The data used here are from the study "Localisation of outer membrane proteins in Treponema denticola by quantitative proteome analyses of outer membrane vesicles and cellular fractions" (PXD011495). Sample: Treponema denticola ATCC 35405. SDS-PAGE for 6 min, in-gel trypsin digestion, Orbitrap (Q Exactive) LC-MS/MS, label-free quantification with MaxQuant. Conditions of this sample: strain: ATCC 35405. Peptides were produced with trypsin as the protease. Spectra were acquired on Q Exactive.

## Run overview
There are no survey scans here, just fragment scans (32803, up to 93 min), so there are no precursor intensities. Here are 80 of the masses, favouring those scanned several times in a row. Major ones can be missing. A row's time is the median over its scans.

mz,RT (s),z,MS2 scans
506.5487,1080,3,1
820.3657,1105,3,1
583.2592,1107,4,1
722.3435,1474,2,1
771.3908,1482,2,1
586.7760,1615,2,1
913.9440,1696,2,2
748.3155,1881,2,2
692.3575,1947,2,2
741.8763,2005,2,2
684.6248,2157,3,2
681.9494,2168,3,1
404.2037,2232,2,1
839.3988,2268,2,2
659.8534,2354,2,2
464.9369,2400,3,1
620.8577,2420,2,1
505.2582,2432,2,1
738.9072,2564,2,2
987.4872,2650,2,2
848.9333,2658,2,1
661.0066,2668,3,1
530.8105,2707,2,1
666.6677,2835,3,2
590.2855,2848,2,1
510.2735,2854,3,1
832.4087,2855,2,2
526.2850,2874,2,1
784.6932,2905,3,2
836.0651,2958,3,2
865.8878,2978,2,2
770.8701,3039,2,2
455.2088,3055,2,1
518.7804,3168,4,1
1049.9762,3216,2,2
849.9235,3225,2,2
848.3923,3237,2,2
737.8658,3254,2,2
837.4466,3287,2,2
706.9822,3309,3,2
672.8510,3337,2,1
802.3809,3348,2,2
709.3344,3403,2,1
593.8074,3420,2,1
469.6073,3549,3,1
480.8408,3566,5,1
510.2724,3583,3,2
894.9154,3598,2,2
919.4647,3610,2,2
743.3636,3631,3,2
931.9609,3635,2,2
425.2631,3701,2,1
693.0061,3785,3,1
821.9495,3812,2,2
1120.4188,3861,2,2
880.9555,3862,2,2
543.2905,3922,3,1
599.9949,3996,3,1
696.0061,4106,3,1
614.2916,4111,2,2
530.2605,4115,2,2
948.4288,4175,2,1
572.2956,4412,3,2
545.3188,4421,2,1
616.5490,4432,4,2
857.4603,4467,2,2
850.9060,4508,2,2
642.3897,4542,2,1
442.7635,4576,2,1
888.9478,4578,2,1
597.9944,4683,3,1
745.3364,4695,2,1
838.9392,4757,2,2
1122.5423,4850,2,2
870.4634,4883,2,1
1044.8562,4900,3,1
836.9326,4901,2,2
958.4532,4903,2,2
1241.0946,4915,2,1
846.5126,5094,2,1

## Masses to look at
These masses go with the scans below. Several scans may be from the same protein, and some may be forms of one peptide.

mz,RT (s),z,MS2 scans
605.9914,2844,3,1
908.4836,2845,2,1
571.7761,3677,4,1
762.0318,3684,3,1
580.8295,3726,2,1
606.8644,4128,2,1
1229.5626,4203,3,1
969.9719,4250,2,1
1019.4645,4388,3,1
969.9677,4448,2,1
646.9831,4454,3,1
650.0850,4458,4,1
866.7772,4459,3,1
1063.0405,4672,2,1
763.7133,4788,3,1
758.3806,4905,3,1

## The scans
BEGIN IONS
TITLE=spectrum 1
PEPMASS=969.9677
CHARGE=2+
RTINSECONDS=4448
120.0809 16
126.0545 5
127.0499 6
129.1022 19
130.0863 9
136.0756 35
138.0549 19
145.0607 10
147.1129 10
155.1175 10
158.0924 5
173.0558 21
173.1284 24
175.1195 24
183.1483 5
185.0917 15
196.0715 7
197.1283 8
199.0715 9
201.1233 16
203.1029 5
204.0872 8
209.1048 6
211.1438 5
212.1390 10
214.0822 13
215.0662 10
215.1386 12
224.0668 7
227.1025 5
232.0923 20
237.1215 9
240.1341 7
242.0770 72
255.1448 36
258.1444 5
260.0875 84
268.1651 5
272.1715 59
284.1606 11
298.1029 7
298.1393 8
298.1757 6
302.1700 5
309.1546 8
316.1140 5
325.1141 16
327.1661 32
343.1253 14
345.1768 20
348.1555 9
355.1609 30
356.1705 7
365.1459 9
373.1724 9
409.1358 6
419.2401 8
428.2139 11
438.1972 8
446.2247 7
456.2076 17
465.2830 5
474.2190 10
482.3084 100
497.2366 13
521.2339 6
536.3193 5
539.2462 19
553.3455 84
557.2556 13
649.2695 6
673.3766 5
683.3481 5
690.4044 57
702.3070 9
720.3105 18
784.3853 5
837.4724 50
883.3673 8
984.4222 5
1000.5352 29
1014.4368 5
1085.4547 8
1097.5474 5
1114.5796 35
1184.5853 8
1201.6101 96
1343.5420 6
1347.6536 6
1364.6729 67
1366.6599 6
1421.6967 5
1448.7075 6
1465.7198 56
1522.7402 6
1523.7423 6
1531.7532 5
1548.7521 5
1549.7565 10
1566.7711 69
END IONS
Candidate sequences:
- DGSITTYSNYFHAPIPR [0.99]
Marked peaks:
120.08 imm(F)
136.08 imm(Y)
145.06 a2+
158.09 y1-NH3+
173.06 b2+
173.13 int(SI-CO)
175.12 y1+
183.15 int(PI-CO)
185.09 int(TT-H2O)
197.13 int(IT-H2O)
201.12 int(SI)
203.10 int(TT)
209.10 int(HA)
211.14 int(PI)
215.14 int(IT)
232.09 a3+
240.13 int(GSI-H2O)
242.08 b3-H2O+
255.14 y2-NH3+
258.14 int(GSI)
260.09 b3+
272.17 y2+
284.16 int(SIT-H2O)
302.17 int(SIT)
345.18 a4+
355.16 b4-H2O+
356.17 int(FHA)
365.15 int(YSN)
373.17 b4+
419.24 int(HAPI)
446.22 a5+
456.21 b5-H2O+
465.28 y4-NH3+
474.22 b5+
482.31 y4+
536.32 y5-NH3+
553.35 y5+
557.26 b6-H2O+
673.38 y6-NH3+
690.40 y6+
837.47 y7+
1000.54 y8+
1097.55 y9-NH3+
1114.58 y9+
1184.59 y10-NH3+
1201.61 y10+
1347.65 y11-NH3+
1364.67 y11+
1448.71 y12-NH3+
1465.72 y12+
1548.75 y13-H2O+
1549.76 y13-NH3+
1566.77 y13+

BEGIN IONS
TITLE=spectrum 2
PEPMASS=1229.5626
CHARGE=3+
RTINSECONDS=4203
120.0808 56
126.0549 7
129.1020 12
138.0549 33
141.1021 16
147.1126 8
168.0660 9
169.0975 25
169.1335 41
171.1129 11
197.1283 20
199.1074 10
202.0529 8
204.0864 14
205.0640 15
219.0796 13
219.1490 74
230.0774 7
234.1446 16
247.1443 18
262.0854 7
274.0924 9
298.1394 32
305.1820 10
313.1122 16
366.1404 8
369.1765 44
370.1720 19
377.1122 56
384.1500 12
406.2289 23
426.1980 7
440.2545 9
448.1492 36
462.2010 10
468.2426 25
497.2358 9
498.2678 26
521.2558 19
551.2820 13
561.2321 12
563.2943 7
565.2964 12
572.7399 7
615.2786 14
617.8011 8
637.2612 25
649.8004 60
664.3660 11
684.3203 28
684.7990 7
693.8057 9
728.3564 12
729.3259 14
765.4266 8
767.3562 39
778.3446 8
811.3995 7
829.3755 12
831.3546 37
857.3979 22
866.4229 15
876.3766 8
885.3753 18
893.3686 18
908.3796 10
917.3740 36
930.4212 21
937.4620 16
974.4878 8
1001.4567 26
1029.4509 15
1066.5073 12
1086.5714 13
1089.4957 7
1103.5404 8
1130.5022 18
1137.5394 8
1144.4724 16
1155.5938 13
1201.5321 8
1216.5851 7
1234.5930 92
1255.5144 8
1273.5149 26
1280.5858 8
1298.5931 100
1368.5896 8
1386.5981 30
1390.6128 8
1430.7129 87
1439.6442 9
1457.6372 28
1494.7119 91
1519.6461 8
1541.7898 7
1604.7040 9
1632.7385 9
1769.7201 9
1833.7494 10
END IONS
Candidate sequences:
- FVPTGNKTEEGDDELAM[+15.9949]GGDIPVPAEAVM[+15.9949]YDTASK [0.99]
Marked peaks:
120.08 imm(F)
129.10 y1-H2O+
147.11 y1+
219.15 a2+
230.08 int(GGD)
234.14 y2+
247.14 b2+
262.09 int(M[+15.9949]GG)
298.14 int(PAE)
305.18 y3+
369.18 int(PAEA)
370.17 int(PTGN)
377.11 int(M[+15.9949]GGD)
406.23 y4+
468.24 int(PAEAV)
498.27 int(PTGNK)
521.26 y5+
565.30 int(PVPAEA)
615.28 int(PAEAVM[+15.9949])
617.80 y12-CH4SO++
649.80 y12++
684.32 y6+
767.36 y7-CH4SO+
831.35 y7+
866.42 y8-CH4SO+
930.42 y8+
937.46 y9-CH4SO+
974.49 b9+
1001.46 y9+
1066.51 y10-CH4SO+
1103.54 b10+
1130.50 y10+
1137.54 y11-CH4SO+
1201.53 y11+
1234.59 y12-CH4SO+
1280.59 y12-H2O+
1298.59 y12+
1390.61 b13+
1430.71 y14-CH4SO+
1494.71 y14+
1519.65 b14+
1632.74 b15+

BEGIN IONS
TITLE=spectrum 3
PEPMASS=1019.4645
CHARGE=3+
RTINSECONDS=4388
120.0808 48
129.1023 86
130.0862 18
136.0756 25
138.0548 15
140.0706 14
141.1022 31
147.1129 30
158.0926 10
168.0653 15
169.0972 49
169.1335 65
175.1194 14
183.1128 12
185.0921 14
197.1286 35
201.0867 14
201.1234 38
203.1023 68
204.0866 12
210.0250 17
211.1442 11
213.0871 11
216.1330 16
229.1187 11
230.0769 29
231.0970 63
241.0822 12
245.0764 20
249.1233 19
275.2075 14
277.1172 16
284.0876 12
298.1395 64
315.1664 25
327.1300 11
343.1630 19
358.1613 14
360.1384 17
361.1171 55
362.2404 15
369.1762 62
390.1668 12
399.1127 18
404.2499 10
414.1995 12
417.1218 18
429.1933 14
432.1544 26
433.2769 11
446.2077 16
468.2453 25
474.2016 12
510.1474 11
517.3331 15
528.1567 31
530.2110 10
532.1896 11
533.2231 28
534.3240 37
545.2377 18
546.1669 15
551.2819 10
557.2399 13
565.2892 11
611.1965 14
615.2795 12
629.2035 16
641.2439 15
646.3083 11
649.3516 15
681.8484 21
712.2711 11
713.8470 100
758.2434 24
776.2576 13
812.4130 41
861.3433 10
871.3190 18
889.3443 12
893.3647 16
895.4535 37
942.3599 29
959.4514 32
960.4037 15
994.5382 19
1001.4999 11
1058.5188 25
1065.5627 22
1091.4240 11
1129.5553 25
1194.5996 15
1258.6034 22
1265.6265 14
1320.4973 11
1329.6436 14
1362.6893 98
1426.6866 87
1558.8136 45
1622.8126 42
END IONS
Candidate sequences:
- TEEGDDELAMGGDIPVPAEAVM[+15.9949]YDTASKK isolated at M+1 [0.99]
Marked peaks:
129.10 y1-H2O+
130.09 y1-NH3+
136.08 imm(Y)
147.11 y1+
203.10 a2+
213.09 b2-H2O+
230.08 int(GGD)
231.10 b2+
275.21 y2+
298.14 int(PAE)
343.16 int(GGDI)
358.16 int(DEL)
360.14 b3+
361.12 int(MGGD)
362.24 y3+
369.18 int(PAEA)
417.12 int(EGDD)
433.28 y4+
468.25 int(PAEAV)
532.19 b5+
534.32 y5+
615.28 int(PAEAVM[+15.9949])
629.20 b6-H2O+
649.35 y6+
681.85 y13-CH4SO++
713.85 y13++
758.24 b7-H2O+
776.26 b7+
812.41 y7+
861.34 a8+
889.34 b8+
895.45 y8-CH4SO+
942.36 b9-H2O+
959.45 y8+
1058.52 y9+
1065.56 y10-CH4SO+
1091.42 b10+
1129.56 y10+
1194.60 y11-CH4SO+
1258.60 y11+
1320.50 b13+
1329.64 y12+
1362.69 y13-CH4SO+
1426.69 y13+
1558.81 y15-CH4SO+
1622.81 y15+

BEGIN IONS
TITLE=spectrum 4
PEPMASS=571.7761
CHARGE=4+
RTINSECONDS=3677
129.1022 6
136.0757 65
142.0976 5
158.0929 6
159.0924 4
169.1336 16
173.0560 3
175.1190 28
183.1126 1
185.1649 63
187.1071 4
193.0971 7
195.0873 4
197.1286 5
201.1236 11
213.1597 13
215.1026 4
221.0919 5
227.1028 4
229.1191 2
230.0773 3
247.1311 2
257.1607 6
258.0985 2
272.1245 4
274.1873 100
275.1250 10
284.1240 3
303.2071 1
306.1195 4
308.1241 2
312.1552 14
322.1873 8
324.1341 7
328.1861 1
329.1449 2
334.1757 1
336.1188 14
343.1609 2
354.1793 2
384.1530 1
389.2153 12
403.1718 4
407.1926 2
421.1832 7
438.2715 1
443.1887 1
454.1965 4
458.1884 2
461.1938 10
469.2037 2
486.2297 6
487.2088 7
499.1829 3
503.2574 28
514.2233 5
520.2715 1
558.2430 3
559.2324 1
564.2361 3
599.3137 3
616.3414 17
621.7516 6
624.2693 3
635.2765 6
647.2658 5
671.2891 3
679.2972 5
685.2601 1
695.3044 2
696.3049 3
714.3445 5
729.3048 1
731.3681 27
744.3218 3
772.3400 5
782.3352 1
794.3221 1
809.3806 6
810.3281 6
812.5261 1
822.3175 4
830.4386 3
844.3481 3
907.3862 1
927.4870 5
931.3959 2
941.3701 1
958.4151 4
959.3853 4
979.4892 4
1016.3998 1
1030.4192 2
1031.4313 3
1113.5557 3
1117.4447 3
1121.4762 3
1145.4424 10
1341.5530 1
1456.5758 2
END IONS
Candidate sequences:
- LVDGYYWHHGEPVDLNDVR [0.99]
Marked peaks:
136.08 imm(Y)
158.09 y1-NH3+
159.09 imm(W)
169.13 int(PV-CO)
173.06 int(DG)
175.12 y1+
185.16 a2+
187.11 int(VD-CO)
193.10 int(GY-CO)
195.09 int(HG)
197.13 int(PV)
201.12 int(DL-CO)
213.16 b2+
215.10 int(VD)
221.09 int(GY)
227.10 int(EP)
229.12 int(DL)
230.08 int(ND)
247.13 int(HH-CO)
257.16 y2-NH3+
272.12 int(VDG)
274.19 y2+
275.13 int(HH)
284.12 int(GEP)
312.16 int(PVD)
328.19 b3+
329.14 int(NDV)
336.12 int(DGY)
343.16 int(DLN)
384.15 int(GYY)
389.22 y3+
421.18 int(HGEP)
458.19 int(DLND)
486.23 y4-NH3+
487.21 int(YWH)
499.18 int(DGYY)
503.26 y4+
599.31 y5-NH3+
616.34 y5+
624.27 int(YWHH)
679.30 b11++
714.34 y6-NH3+
731.37 y6+
830.44 y7+
927.49 y8+
1113.56 y10+

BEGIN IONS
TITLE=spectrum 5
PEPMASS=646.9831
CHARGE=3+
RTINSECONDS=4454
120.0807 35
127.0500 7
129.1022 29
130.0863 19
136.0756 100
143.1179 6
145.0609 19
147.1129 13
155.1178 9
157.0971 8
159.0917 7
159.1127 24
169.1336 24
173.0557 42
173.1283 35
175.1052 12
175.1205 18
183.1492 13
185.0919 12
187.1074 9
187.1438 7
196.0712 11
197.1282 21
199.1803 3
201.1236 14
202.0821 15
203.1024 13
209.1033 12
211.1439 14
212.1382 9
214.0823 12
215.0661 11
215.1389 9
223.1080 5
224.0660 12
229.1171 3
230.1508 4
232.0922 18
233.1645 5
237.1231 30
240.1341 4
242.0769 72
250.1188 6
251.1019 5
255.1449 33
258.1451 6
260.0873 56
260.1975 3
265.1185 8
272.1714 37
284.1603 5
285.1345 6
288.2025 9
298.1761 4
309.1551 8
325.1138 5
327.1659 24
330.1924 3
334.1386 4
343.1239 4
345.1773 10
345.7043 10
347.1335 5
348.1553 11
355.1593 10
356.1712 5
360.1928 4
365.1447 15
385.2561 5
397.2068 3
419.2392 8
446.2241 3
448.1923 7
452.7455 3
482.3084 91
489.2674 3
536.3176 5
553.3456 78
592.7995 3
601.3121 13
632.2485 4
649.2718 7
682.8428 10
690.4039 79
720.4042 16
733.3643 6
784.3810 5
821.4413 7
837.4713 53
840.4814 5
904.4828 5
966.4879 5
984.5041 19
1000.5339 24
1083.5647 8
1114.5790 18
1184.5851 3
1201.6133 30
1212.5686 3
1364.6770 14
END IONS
Same neutral mass as scan 1, at another charge and at about the same time. The peaks in common include that scan's y4+, y5+, y6+, y7+, y8+, y9+, y10+ and y11+.
Candidate sequences:
- DGSITTYSNYFHAPIPR [0.99]
Marked peaks:
120.08 imm(F)
136.08 imm(Y)
145.06 a2+
173.06 b2+
173.13 int(SI-CO)
175.12 y1+
183.15 int(PI-CO)
185.09 int(TT-H2O)
187.14 int(IT-CO)
197.13 int(IT-H2O)
201.12 int(SI)
202.08 int(SN)
203.10 int(TT)
209.10 int(HA)
211.14 int(PI)
215.14 int(IT)
223.11 int(YS-CO)
232.09 a3+
237.12 int(TY-CO)
240.13 int(GSI-H2O)
242.08 b3-H2O+
251.10 int(YS)
255.14 y2-NH3+
258.15 int(GSI)
260.09 b3+
265.12 int(TY)
272.17 y2+
285.13 int(FH)
345.70 y6++
347.13 int(YSN-H2O)
355.16 b4-H2O+
356.17 int(FHA)
365.14 int(YSN)
385.26 y3+
419.24 y7++
482.31 y4+
536.32 y5-NH3+
553.35 y5+
592.80 y10-NH3++
601.31 y10++
682.84 y11++
690.40 y6+
733.36 y12++
837.47 y7+
1000.53 y8+
1114.58 y9+
1184.59 y10-NH3+
1201.61 y10+
1364.68 y11+

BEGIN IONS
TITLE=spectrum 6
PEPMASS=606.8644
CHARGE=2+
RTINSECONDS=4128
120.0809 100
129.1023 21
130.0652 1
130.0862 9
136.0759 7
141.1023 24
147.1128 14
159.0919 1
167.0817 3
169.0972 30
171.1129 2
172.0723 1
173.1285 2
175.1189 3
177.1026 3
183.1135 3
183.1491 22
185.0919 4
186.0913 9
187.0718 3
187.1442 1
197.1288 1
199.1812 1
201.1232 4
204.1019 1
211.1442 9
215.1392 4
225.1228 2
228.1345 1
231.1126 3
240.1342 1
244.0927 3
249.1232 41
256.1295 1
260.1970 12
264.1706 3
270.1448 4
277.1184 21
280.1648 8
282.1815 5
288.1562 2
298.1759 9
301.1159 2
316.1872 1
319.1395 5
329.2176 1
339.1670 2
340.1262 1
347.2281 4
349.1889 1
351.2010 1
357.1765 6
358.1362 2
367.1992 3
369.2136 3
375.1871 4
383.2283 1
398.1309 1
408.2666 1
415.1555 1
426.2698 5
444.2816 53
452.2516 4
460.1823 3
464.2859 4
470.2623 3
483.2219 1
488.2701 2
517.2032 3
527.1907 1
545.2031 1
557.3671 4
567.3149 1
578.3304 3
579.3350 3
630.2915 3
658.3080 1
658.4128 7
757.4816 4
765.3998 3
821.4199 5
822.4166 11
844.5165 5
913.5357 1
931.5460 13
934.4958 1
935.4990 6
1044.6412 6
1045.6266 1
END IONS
Candidate sequences:
- APLSSVTLPSLK [0.99]
Marked peaks:
129.10 y1-H2O+
130.09 y1-NH3+
141.10 a2+
147.11 y1+
169.10 b2+
260.20 y2+
264.17 b3-H2O+
270.14 int(LSS-H2O)
280.16 int(PLS-H2O)
282.18 b3+
288.16 int(LSS)
298.18 int(PLS)
329.22 y3-H2O+
347.23 y3+
351.20 b4-H2O+
369.21 b4+
375.19 int(SSVT)
426.27 y4-H2O+
444.28 y4+
557.37 y5+
658.41 y6+
757.48 y7+
844.52 y8+
913.54 y9-H2O+
931.55 y9+

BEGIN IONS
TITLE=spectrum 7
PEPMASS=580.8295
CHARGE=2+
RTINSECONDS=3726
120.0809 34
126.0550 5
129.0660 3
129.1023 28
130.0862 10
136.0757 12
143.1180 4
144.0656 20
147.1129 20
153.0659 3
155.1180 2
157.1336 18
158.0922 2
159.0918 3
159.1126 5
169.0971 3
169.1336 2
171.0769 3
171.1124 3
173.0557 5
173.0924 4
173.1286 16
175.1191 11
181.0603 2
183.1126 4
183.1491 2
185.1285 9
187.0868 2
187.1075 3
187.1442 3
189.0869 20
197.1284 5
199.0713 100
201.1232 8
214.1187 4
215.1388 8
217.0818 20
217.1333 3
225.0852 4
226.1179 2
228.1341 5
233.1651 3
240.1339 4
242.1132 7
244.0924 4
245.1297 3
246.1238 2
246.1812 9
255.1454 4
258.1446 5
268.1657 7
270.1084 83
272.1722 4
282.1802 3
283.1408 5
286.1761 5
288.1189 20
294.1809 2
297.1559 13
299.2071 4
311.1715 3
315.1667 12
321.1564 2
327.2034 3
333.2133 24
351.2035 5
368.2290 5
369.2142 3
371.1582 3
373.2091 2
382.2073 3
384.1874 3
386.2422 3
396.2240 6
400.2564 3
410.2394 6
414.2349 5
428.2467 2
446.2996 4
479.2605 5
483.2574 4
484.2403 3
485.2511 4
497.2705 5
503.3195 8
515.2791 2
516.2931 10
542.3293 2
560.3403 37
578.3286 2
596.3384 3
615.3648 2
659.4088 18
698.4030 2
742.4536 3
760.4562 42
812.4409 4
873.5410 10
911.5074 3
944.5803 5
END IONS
Candidate sequences:
- DTAITVGGLSVK [0.99]
Marked peaks:
129.10 y1-H2O+
130.09 y1-NH3+
143.12 int(GL-CO)
147.11 y1+
157.13 int(AI-CO)
159.11 int(SV-CO)
169.10 int(SV-H2O)
171.11 int(GL)
173.09 int(TA)
173.13 int(TV-CO)
183.11 int(TV-H2O)
185.13 int(AI)
187.11 int(SV)
187.14 int(IT-CO)
189.09 a2+
197.13 int(IT-H2O)
199.07 b2-H2O+
201.12 int(TV)
214.12 int(VGG)
215.14 int(IT)
217.08 b2+
228.13 int(GGL)
240.13 int(TVG-H2O)
246.18 y2+
258.14 int(TVG)
268.17 int(TAI-H2O)
270.11 b3-H2O+
286.18 int(TAI)
288.12 b3+
315.17 int(TVGG)
327.20 int(VGGL)
333.21 y3+
446.30 y4+
484.24 b5-H2O+
503.32 y5+
542.33 y6-H2O+
560.34 y6+
659.41 y7+
760.46 y8+
873.54 y9+
944.58 y10+

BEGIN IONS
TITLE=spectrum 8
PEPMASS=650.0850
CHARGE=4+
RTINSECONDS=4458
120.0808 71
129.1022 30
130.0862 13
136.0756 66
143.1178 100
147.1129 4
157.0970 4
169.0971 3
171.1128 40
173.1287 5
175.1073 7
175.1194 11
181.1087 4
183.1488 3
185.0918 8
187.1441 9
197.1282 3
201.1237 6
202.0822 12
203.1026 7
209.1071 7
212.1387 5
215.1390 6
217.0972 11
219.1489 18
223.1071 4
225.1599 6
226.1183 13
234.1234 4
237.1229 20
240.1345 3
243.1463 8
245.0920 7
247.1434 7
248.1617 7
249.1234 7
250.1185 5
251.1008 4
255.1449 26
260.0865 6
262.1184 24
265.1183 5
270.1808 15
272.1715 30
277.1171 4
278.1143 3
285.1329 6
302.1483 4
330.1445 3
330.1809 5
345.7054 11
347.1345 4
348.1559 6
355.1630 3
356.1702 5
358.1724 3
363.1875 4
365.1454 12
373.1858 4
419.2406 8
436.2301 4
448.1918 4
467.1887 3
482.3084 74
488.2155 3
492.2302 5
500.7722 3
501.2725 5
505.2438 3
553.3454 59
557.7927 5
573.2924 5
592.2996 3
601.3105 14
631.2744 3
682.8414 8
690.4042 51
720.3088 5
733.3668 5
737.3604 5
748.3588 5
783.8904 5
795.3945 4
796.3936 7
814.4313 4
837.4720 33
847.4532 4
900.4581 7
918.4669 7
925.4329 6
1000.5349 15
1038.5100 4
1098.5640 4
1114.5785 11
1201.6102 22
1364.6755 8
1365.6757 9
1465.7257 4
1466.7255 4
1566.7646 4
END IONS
Compared with scan 5, the neutral mass is about 658.38 Da heavier. The peaks in common include that scan's y7++, y8+, y9+, y10+, y10++, y11+, y11++ and y12++. Shifted by that mass: scan 5's b3+ to 918.47 (b9+ here).
Candidate sequences:
- GIVFNKDGSITTYSNYFHAPIPR [0.99]
Marked peaks:
120.08 imm(F)
136.08 imm(Y)
143.12 a2+
169.10 int(AP)
171.11 b2+
173.13 int(SI-CO)
175.11 int(TT-CO)
175.12 y1+
185.09 int(TT-H2O)
187.14 int(IT-CO)
197.13 int(IT-H2O)
201.12 int(SI)
202.08 int(SN)
203.10 int(TT)
215.14 int(IT)
219.15 int(VF-CO)
223.11 int(YS-CO)
234.12 int(FN-CO)
237.12 int(TY-CO)
243.15 int(NK)
247.14 int(VF)
250.12 int(NY-CO)
251.10 int(YS)
255.14 y2-NH3+
260.09 int(DGS)
262.12 int(FN)
265.12 int(TY)
270.18 b3+
272.17 y2+
278.11 int(NY)
285.13 int(FH)
345.71 y6++
347.13 int(YSN-H2O)
356.17 int(FHA)
358.17 int(NKD)
365.15 int(YSN)
419.24 y7++
482.31 y4+
500.77 y8++
505.24 int(FNKD)
553.35 y5+
557.79 y9++
592.30 y10-H2O++
601.31 y10++
682.84 y11++
690.40 y6+
733.37 y12++
783.89 y13++
837.47 y7+
900.46 b9-H2O+
918.47 b9+
1000.53 y8+
1114.58 y9+
1201.61 y10+
1364.68 y11+
1365.68 y11+ iso1
1465.73 y12+
1466.73 b14-NH3+
1566.76 y13+

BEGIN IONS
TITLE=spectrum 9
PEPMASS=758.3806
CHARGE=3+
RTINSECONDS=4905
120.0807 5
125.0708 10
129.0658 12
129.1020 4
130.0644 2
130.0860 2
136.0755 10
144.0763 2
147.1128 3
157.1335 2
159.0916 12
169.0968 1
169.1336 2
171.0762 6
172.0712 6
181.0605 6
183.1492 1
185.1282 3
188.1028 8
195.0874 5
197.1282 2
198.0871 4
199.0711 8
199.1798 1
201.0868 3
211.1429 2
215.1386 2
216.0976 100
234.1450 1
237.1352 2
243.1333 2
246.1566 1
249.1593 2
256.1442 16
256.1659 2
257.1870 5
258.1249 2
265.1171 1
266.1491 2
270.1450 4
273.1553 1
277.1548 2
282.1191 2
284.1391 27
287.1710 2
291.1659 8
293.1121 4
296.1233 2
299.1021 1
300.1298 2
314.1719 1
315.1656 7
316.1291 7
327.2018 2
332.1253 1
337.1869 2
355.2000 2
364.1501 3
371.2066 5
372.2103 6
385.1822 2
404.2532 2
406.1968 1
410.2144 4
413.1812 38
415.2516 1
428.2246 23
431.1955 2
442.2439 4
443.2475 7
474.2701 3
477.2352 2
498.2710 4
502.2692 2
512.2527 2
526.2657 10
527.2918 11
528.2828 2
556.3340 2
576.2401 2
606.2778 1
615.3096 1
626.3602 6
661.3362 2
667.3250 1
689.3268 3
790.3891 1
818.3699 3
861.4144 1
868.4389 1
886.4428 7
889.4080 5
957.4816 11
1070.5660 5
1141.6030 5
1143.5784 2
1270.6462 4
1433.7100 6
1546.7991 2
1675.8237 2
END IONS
Candidate sequences:
- TNVPWEIYEALAEMVVHGSK [0.99]
Marked peaks:
129.10 y1-H2O+
130.09 y1-NH3+
136.08 imm(Y)
147.11 y1+
157.13 int(AL-CO)
159.09 imm(W)
169.13 int(VP-CO)
185.13 int(AL)
188.10 a2+
195.09 int(HG)
197.13 int(VP)
198.09 b2-H2O+
199.07 b2-NH3+
201.09 int(EA)
215.14 int(EI-CO)
216.10 b2+
234.15 y2+
237.14 int(VH)
243.13 int(EI)
249.16 int(IY-CO)
256.14 int(PW-CO)
256.17 int(ALA)
265.12 int(YE-CO)
273.16 y3-H2O+
277.15 int(IY)
282.12 int(HGS)
284.14 int(PW)
287.17 a3+
291.17 y3+
293.11 int(YE)
314.17 int(EAL)
315.17 b3+
316.13 int(WE)
332.13 int(AEM)
364.15 int(YEA)
406.20 int(EIY)
410.21 y4-H2O+
413.18 int(PWE)
428.22 y4+
431.20 int(AEMV)
477.24 int(IYEA)
512.25 int(VPWE)
526.27 int(PWEI)
527.29 y5+
626.36 y6+
689.33 int(PWEIY)
818.37 int(PWEIYE)
868.44 y8-H2O+
886.44 y8+
957.48 y9+
1070.57 y10+
1141.60 y11+
1270.65 y12+
1433.71 y13+
1546.80 y14+
1675.82 y15+

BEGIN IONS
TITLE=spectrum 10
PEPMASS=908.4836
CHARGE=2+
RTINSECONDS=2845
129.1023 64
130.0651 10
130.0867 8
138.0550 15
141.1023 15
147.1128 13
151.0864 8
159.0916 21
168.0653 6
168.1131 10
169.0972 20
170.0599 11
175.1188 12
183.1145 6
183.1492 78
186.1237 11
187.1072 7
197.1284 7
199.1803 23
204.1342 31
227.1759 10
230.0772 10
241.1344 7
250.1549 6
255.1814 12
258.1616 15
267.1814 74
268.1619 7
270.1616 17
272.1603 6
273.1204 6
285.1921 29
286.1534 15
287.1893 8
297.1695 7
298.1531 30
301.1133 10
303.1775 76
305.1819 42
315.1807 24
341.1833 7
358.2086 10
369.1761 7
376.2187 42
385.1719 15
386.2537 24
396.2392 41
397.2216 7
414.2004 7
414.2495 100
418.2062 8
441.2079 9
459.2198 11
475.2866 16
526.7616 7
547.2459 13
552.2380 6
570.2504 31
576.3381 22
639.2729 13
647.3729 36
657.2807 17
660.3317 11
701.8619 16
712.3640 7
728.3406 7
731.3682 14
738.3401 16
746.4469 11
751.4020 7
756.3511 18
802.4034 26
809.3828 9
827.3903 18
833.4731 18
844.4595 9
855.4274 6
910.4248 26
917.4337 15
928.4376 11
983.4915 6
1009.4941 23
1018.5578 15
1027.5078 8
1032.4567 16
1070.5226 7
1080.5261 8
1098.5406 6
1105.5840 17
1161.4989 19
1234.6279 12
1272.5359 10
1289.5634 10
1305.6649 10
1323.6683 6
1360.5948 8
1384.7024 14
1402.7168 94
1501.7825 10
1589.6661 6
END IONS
Candidate sequences:
- KWVPAESGQSVATVATGK [0.99]
Marked peaks:
129.10 y1-H2O+
130.09 y1-NH3+
141.10 int(PA-CO)
147.11 y1+
159.09 imm(W)
169.10 int(PA)
186.12 y2-H2O+
187.11 y2-NH3+
197.13 int(VP)
204.13 y2+
258.16 int(WV-CO)
272.16 int(VAT)
273.12 int(SGQ)
286.15 int(WV)
287.19 a2+
297.17 b2-H2O+
298.15 b2-NH3+
305.18 y3+
315.18 b2+
358.21 y4-H2O+
376.22 y4+
385.17 int(PAES)
386.25 a3+
396.24 b3-H2O+
397.22 b3-NH3+
414.25 b3+
475.29 y5+
526.76 b10-H2O++
570.25 int(PAESGQ)
576.34 y6+
647.37 y7+
701.86 y15++
712.36 b14-NH3++
746.45 y8+
751.40 y16++
833.47 y9+
855.43 b8+
983.49 b9+
1018.56 y11+
1070.52 b10+
1105.58 y12+
1234.63 y13+
1305.66 y14+
1323.67 b13-H2O+
1384.70 y15-H2O+
1402.72 y15+
1501.78 y16+

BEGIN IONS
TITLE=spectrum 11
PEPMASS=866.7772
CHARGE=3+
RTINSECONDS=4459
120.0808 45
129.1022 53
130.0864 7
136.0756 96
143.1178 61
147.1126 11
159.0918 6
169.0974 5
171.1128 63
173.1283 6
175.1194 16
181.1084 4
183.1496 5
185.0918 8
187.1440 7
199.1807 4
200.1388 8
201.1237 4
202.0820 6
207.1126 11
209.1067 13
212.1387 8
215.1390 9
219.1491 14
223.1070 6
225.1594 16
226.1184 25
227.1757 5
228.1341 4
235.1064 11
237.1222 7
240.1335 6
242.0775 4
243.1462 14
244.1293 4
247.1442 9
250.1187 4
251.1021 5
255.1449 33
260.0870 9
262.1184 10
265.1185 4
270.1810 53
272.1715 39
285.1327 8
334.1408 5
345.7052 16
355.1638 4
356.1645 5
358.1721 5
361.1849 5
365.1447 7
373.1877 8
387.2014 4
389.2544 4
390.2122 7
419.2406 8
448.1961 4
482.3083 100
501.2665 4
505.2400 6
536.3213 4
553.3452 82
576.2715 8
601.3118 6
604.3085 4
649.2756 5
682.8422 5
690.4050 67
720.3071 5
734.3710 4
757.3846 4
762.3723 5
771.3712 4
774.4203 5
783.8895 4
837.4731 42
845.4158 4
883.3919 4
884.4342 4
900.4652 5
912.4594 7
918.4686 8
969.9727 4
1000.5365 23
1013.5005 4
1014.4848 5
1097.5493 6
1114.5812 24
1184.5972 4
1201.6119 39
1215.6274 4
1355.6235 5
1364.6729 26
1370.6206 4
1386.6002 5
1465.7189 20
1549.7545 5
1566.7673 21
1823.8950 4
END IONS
Candidate sequences:
- GIVFNKDGSITTYSNYFHAPIPR isolated at M+1 [0.99]
Marked peaks:
120.08 imm(F)
136.08 imm(Y)
143.12 a2+
169.10 int(AP)
171.11 b2+
173.13 int(SI-CO)
175.12 y1+
187.14 int(IT-CO)
201.12 int(SI)
202.08 int(SN)
215.14 int(IT)
219.15 int(VF-CO)
223.11 int(YS-CO)
237.12 int(TY-CO)
242.08 int(DGS-H2O)
243.15 int(NK)
244.13 int(KD)
247.14 int(VF)
251.10 int(YS)
255.14 y2-NH3+
260.09 int(DGS)
262.12 int(FN)
265.12 int(TY)
270.18 b3+
272.17 y2+
285.13 int(FH)
345.71 y6++
358.17 int(NKD)
361.18 int(VFN)
365.14 int(YSN)
390.21 int(FNK)
419.24 y7++
448.20 int(YFH)
482.31 y4+
505.24 int(FNKD)
536.32 y5-NH3+
553.35 y5+
601.31 y10++
682.84 y11++
690.41 y6+
757.38 b7-NH3+
774.42 b7+
783.89 y13++
837.47 y7+
900.47 b9-H2O+
912.46 y16++
918.47 b9+
969.97 y17++
1000.54 y8+
1014.48 b18-NH3++
1097.55 y9-NH3+
1114.58 y9+
1201.61 y10+
1215.63 b12-H2O+
1364.67 y11+
1465.72 y12+
1549.75 y13-NH3+
1566.77 y13+
1823.90 y16+

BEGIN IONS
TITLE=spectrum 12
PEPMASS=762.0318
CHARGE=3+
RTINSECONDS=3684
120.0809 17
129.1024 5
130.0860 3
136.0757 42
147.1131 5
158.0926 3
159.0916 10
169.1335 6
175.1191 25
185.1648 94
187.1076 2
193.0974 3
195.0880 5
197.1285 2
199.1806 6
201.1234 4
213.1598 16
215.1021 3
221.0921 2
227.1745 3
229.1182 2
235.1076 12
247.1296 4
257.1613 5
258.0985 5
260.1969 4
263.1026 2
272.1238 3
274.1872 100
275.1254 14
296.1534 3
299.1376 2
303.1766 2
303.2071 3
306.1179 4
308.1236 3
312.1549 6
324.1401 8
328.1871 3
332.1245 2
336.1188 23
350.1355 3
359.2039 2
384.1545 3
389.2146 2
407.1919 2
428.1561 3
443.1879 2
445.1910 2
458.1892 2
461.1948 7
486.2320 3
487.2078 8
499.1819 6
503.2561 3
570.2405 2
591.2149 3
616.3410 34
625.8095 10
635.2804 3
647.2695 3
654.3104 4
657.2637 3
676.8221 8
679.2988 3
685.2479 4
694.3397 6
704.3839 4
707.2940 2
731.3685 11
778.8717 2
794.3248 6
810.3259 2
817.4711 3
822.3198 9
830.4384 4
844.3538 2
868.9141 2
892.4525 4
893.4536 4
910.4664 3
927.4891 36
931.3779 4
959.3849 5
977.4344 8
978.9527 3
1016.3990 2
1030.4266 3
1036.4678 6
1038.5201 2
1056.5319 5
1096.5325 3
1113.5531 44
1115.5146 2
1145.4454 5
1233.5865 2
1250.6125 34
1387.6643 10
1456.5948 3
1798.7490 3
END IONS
The same neutral mass as scan 4, at another charge and at about the same time. Recurring here: that scan's y2+, y3+, y4+, y5+, y6+, y7+, y8+ and y10+.
Candidate sequences:
- LVDGYYWHHGEPVDLNDVR [0.99]
Marked peaks:
136.08 imm(Y)
158.09 y1-NH3+
159.09 imm(W)
169.13 int(PV-CO)
175.12 y1+
185.16 a2+
187.11 int(VD-CO)
193.10 int(GY-CO)
195.09 int(HG)
197.13 int(PV)
201.12 int(DL-CO)
213.16 b2+
215.10 int(VD)
221.09 int(GY)
229.12 int(DL)
247.13 int(HH-CO)
257.16 y2-NH3+
272.12 int(VDG)
274.19 y2+
275.13 int(HH)
312.15 int(PVD)
328.19 b3+
336.12 int(DGY)
384.15 int(GYY)
389.21 y3+
458.19 int(DLND)
486.23 y4-NH3+
487.21 int(YWH)
499.18 int(DGYY)
503.26 y4+
616.34 y5+
625.81 y11++
654.31 int(PVDLND)
679.30 b11++
694.34 y12++
731.37 y6+
778.87 y13-NH3++
830.44 y7+
868.91 y14++
910.47 y8-NH3+
927.49 y8+
978.95 y16++
1036.47 y17++
1038.52 y9-H2O+
1056.53 y9+
1096.53 y10-NH3+
1113.55 y10+
1233.59 y11-NH3+
1250.61 y11+
1387.66 y12+

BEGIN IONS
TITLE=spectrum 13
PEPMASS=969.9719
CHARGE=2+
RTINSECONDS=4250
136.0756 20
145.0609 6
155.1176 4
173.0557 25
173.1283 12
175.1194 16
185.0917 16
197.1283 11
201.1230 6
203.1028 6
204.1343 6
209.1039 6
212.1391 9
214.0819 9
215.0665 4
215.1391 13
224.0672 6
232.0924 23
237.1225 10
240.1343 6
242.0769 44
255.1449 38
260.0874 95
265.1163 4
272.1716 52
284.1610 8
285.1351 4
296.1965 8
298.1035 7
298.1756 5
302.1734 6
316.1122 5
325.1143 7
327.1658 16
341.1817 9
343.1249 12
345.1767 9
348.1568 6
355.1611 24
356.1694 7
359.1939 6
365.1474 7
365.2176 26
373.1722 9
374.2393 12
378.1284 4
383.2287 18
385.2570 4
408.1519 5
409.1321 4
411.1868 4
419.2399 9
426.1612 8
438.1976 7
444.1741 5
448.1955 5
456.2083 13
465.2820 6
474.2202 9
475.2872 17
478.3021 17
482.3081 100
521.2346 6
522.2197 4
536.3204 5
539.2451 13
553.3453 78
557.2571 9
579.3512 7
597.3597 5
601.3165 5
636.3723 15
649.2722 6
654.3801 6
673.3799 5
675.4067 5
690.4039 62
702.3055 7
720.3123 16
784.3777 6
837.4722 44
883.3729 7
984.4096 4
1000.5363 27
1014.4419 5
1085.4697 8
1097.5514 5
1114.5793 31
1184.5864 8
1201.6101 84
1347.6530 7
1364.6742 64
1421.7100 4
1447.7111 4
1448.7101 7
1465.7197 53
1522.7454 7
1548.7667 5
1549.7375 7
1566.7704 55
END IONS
The same neutral mass as scan 5, in a different charge state, but 3 min earlier. The peaks in common include that scan's y4+, y5+, y6+, y7+, y8+, y9+, y10+ and y11+.
Candidate sequences:
- DGSITTYSNYFHAPIPR [0.99]
Marked peaks:
136.08 imm(Y)
145.06 a2+
173.06 b2+
173.13 int(SI-CO)
175.12 y1+
185.09 int(TT-H2O)
197.13 int(IT-H2O)
201.12 int(SI)
203.10 int(TT)
209.10 int(HA)
215.14 int(IT)
232.09 a3+
237.12 int(TY-CO)
242.08 b3-H2O+
255.14 y2-NH3+
260.09 b3+
265.12 int(TY)
272.17 y2+
284.16 int(SIT-H2O)
285.14 int(FH)
302.17 int(SIT)
345.18 a4+
355.16 b4-H2O+
356.17 int(FHA)
359.19 int(GSIT)
365.15 int(YSN)
373.17 b4+
385.26 y3+
419.24 int(HAPI)
448.20 int(YFH)
456.21 b5-H2O+
465.28 y4-NH3+
474.22 b5+
482.31 y4+
536.32 y5-NH3+
553.35 y5+
557.26 b6-H2O+
673.38 y6-NH3+
690.40 y6+
837.47 y7+
1000.54 y8+
1097.55 y9-NH3+
1114.58 y9+
1184.59 y10-NH3+
1201.61 y10+
1347.65 y11-NH3+
1364.67 y11+
1447.71 y12-H2O+
1448.71 y12-H2O+ iso1
1465.72 y12+
1548.77 y13-H2O+
1549.74 y13-NH3+
1566.77 y13+

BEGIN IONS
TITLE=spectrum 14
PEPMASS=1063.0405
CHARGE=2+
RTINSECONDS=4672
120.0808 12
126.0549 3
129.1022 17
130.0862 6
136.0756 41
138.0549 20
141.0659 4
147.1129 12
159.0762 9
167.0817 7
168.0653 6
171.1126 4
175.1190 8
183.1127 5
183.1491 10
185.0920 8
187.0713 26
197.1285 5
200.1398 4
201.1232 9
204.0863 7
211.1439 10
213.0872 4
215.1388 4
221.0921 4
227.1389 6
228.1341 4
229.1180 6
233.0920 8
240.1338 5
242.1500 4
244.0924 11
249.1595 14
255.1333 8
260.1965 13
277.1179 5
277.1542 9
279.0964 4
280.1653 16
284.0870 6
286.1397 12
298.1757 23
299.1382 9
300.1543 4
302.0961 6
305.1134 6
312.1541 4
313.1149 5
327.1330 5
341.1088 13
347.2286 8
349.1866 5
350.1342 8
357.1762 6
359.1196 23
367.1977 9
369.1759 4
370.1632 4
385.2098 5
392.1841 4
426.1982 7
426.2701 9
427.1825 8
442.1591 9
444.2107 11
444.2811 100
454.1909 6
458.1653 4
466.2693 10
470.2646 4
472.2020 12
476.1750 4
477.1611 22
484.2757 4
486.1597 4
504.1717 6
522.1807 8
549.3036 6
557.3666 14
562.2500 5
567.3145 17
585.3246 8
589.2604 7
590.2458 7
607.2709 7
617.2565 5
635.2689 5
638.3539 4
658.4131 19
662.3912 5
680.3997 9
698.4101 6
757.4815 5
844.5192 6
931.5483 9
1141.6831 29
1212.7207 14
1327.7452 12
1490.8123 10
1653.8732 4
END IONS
Relative to scan 6, the neutral mass is about 912.35 Da heavier. Shared peaks include scan 6's y2+, y3+, y4+, y5+, y6+, y7+, y8+ and y9+.
Candidate sequences:
- GEGDLYYDAPLSSVTLPSLK [0.99]
Marked peaks:
129.10 y1-H2O+
130.09 y1-NH3+
136.08 imm(Y)
147.11 y1+
159.08 a2+
167.08 int(PS-H2O)
183.11 int(LS-H2O)
183.15 int(PL-CO)
185.09 int(PS)
187.07 b2+
197.13 int(TL-H2O)
201.12 int(LS)
211.14 int(PL)
215.14 int(TL)
229.12 int(DL)
244.09 b3+
249.16 int(LY-CO)
260.20 y2+
277.15 int(LY)
279.10 int(YD)
280.17 int(PLS-H2O)
284.09 int(EGD-H2O)
286.14 int(GDL)
298.18 int(PLS)
299.14 int(YY-CO)
302.10 int(EGD)
327.13 int(YY)
341.11 b4-H2O+
347.23 y3+
350.13 int(YDA)
359.12 b4+
385.21 int(PLSS)
392.18 int(DLY)
426.27 y4-H2O+
442.16 int(YYD)
444.21 a5+
444.28 y4+
454.19 b5-H2O+
472.20 b5+
484.28 int(PLSSV)
557.37 y5+
585.32 int(PLSSVT)
607.27 a6+
617.26 b6-H2O+
635.27 b6+
658.41 y6+
757.48 y7+
844.52 y8+
931.55 y9+
1141.68 y11+
1212.72 y12+
1327.75 y13+
1490.81 y14+
1653.87 y15+

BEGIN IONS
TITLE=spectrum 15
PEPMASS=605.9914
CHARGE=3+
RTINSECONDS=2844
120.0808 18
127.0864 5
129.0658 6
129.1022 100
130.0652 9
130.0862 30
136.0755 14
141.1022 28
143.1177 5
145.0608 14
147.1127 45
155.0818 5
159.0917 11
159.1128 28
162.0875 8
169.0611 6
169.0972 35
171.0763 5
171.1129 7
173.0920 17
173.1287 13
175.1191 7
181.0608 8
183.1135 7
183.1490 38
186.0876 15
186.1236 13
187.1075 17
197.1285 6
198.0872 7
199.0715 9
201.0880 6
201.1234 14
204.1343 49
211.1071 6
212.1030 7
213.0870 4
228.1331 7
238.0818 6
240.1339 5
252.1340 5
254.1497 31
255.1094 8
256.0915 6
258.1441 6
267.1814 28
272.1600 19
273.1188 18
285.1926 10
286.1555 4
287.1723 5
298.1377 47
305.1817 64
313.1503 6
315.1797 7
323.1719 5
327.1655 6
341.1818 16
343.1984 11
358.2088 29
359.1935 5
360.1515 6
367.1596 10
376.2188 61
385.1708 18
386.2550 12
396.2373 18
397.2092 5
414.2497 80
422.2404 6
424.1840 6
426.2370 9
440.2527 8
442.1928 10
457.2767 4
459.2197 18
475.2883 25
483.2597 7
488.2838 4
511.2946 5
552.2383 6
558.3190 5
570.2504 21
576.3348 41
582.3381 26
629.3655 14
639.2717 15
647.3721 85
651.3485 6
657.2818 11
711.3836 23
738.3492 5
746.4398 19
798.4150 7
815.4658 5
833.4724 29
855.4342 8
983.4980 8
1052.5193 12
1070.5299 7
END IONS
The same neutral mass as scan 10, at another charge and at about the same time. The peaks in common include scan 10's y2+, y3+, y4+, y5+, y6+, y7+, y8+ and y9+.
Candidate sequences:
- KWVPAESGQSVATVATGK [0.99]
Marked peaks:
129.10 y1-H2O+
130.09 y1-NH3+
141.10 int(PA-CO)
143.12 int(VA-CO)
145.06 int(SG)
147.11 y1+
155.08 int(AT-H2O)
159.09 imm(W)
169.10 int(PA)
171.11 int(VA)
173.09 int(AT)
173.13 int(TV-CO)
183.11 int(TV-H2O)
186.09 int(GQ)
186.12 y2-H2O+
187.11 y2-NH3+
197.13 int(VP)
201.09 int(AE)
201.12 int(TV)
204.13 y2+
240.13 int(SVA-H2O)
254.15 int(VAT-H2O)
255.11 int(SGQ-H2O)
258.14 int(SVA)
272.16 int(VAT)
273.12 int(SGQ)
286.16 int(WV)
287.17 y3-H2O+
298.14 int(PAE)
305.18 y3+
315.18 b2+
343.20 int(ATVA)
358.21 y4-H2O+
359.19 y4-NH3+
360.15 int(SGQS)
376.22 y4+
385.17 int(PAES)
386.26 a3+
396.24 b3-H2O+
397.21 int(VPAE)
414.25 b3+
442.19 int(PAESG)
457.28 y5-H2O+
475.29 y5+
558.32 y6-H2O+
570.25 int(PAESGQ)
576.33 y6+
582.34 b5+
629.37 y7-H2O+
647.37 y7+
711.38 b6+
746.44 y8+
798.42 b7+
815.47 y9-H2O+
833.47 y9+
855.43 b8+
983.50 b9+
1052.52 b10-H2O+
1070.53 b10+

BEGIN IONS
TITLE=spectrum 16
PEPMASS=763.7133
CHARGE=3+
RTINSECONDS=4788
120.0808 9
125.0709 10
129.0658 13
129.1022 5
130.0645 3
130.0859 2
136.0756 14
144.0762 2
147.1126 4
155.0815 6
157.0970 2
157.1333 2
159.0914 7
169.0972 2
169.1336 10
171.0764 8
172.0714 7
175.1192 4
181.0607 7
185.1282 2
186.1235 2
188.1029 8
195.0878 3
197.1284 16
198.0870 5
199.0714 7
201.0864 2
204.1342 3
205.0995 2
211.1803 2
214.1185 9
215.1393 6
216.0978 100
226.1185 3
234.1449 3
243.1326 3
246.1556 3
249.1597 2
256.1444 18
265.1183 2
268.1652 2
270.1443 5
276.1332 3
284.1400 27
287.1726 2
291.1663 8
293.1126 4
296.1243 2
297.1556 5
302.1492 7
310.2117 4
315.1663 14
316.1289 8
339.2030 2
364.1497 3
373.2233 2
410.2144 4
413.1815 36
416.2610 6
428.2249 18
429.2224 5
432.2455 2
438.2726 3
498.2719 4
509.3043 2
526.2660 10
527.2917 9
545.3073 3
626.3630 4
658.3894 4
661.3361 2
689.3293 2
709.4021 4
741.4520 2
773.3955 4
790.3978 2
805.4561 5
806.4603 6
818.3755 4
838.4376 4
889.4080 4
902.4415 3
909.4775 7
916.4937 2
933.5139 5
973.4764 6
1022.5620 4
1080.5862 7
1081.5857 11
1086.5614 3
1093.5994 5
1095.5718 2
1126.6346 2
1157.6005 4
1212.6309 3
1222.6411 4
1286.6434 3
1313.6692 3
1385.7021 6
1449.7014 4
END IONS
Compared with scan 9, the neutral mass is about 16.00 Da heavier. Shared peaks include that scan's b2+, b3+, y1+, y2+, y3+, y4+, y5+ and y6+. Moved by the same mass: scan 9's y8+ to 902.44, y9+ to 973.48, y10+ to 1086.56, y11+ to 1157.60, y12+ to 1286.64.
Candidate sequences:
- TNVPWEIYEALAEM[+15.9949]VVHGSK [0.99]
Marked peaks:
129.10 y1-H2O+
130.09 y1-NH3+
136.08 imm(Y)
147.11 y1+
159.09 imm(W)
188.10 a2+
198.09 b2-H2O+
199.07 b2-NH3+
216.10 b2+
234.14 y2+
287.17 a3+
291.17 y3+
297.16 b3-H2O+
315.17 b3+
364.15 int(YEA)
410.21 y4-H2O+
413.18 int(PWE)
428.22 y4+
526.27 int(PWEI)
527.29 y5+
626.36 y6+
689.33 int(PWEIY)
709.40 y7-CH4SO+
773.40 y7+
818.38 int(PWEIYE)
838.44 y8-CH4SO+
902.44 y8+
909.48 y9-CH4SO+
973.48 y9+
1022.56 y10-CH4SO+
1086.56 y10+
1093.60 y11-CH4SO+
1157.60 y11+
1222.64 y12-CH4SO+
1286.64 y12+
1385.70 y13-CH4SO+
1449.70 y13+

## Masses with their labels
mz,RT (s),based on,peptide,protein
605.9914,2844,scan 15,KWVPAESGQSVATVATGK,"Lipoprotein, putative (Q73NT0)"
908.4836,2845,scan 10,KWVPAESGQSVATVATGK,"Lipoprotein, putative (Q73NT0)"
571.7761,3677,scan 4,LVDGYYWHHGEPVDLNDVR,"Lipoprotein, putative (Q73NT0)"
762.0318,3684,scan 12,LVDGYYWHHGEPVDLNDVR,"Lipoprotein, putative (Q73NT0)"
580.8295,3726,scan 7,DTAITVGGLSVK,"Lipoprotein, putative (Q73NT0)"
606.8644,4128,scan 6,APLSSVTLPSLK,"Lipoprotein, putative (Q73NT0)"
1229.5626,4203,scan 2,FVPTGNKTEEGDDELAM[+15.9949]GGDIPVPAEAVM[+15.9949]YDTASK,"Lipoprotein, putative (Q73NT0)"
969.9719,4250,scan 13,DGSITTYSNYFHAPIPR,"Lipoprotein, putative (Q73NT0)"
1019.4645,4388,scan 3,TEEGDDELAMGGDIPVPAEAVM[+15.9949]YDTASKK isolated at M+1,"Lipoprotein, putative (Q73NT0)"
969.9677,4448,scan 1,DGSITTYSNYFHAPIPR,"Lipoprotein, putative (Q73NT0)"
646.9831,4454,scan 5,DGSITTYSNYFHAPIPR,"Lipoprotein, putative (Q73NT0)"
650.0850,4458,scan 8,GIVFNKDGSITTYSNYFHAPIPR,"Lipoprotein, putative (Q73NT0)"
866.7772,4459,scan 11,GIVFNKDGSITTYSNYFHAPIPR isolated at M+1,"Lipoprotein, putative (Q73NT0)"
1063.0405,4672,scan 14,GEGDLYYDAPLSSVTLPSLK,"Lipoprotein, putative (Q73NT0)"
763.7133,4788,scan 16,TNVPWEIYEALAEM[+15.9949]VVHGSK,"Lipoprotein, putative (Q73NT0)"
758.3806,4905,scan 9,TNVPWEIYEALAEMVVHGSK,"Lipoprotein, putative (Q73NT0)"

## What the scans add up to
- Scans 1, 2, 3, 4, 5, 6, 7, 8, 9, 10, 11, 12, 13, 14, 15 and 16: 10 peptides of Lipoprotein, putative (TDE_1072, Q73NT0). These scans cover residues 480-551, 565-584, 588-622 and 630-649 of its 871 residues.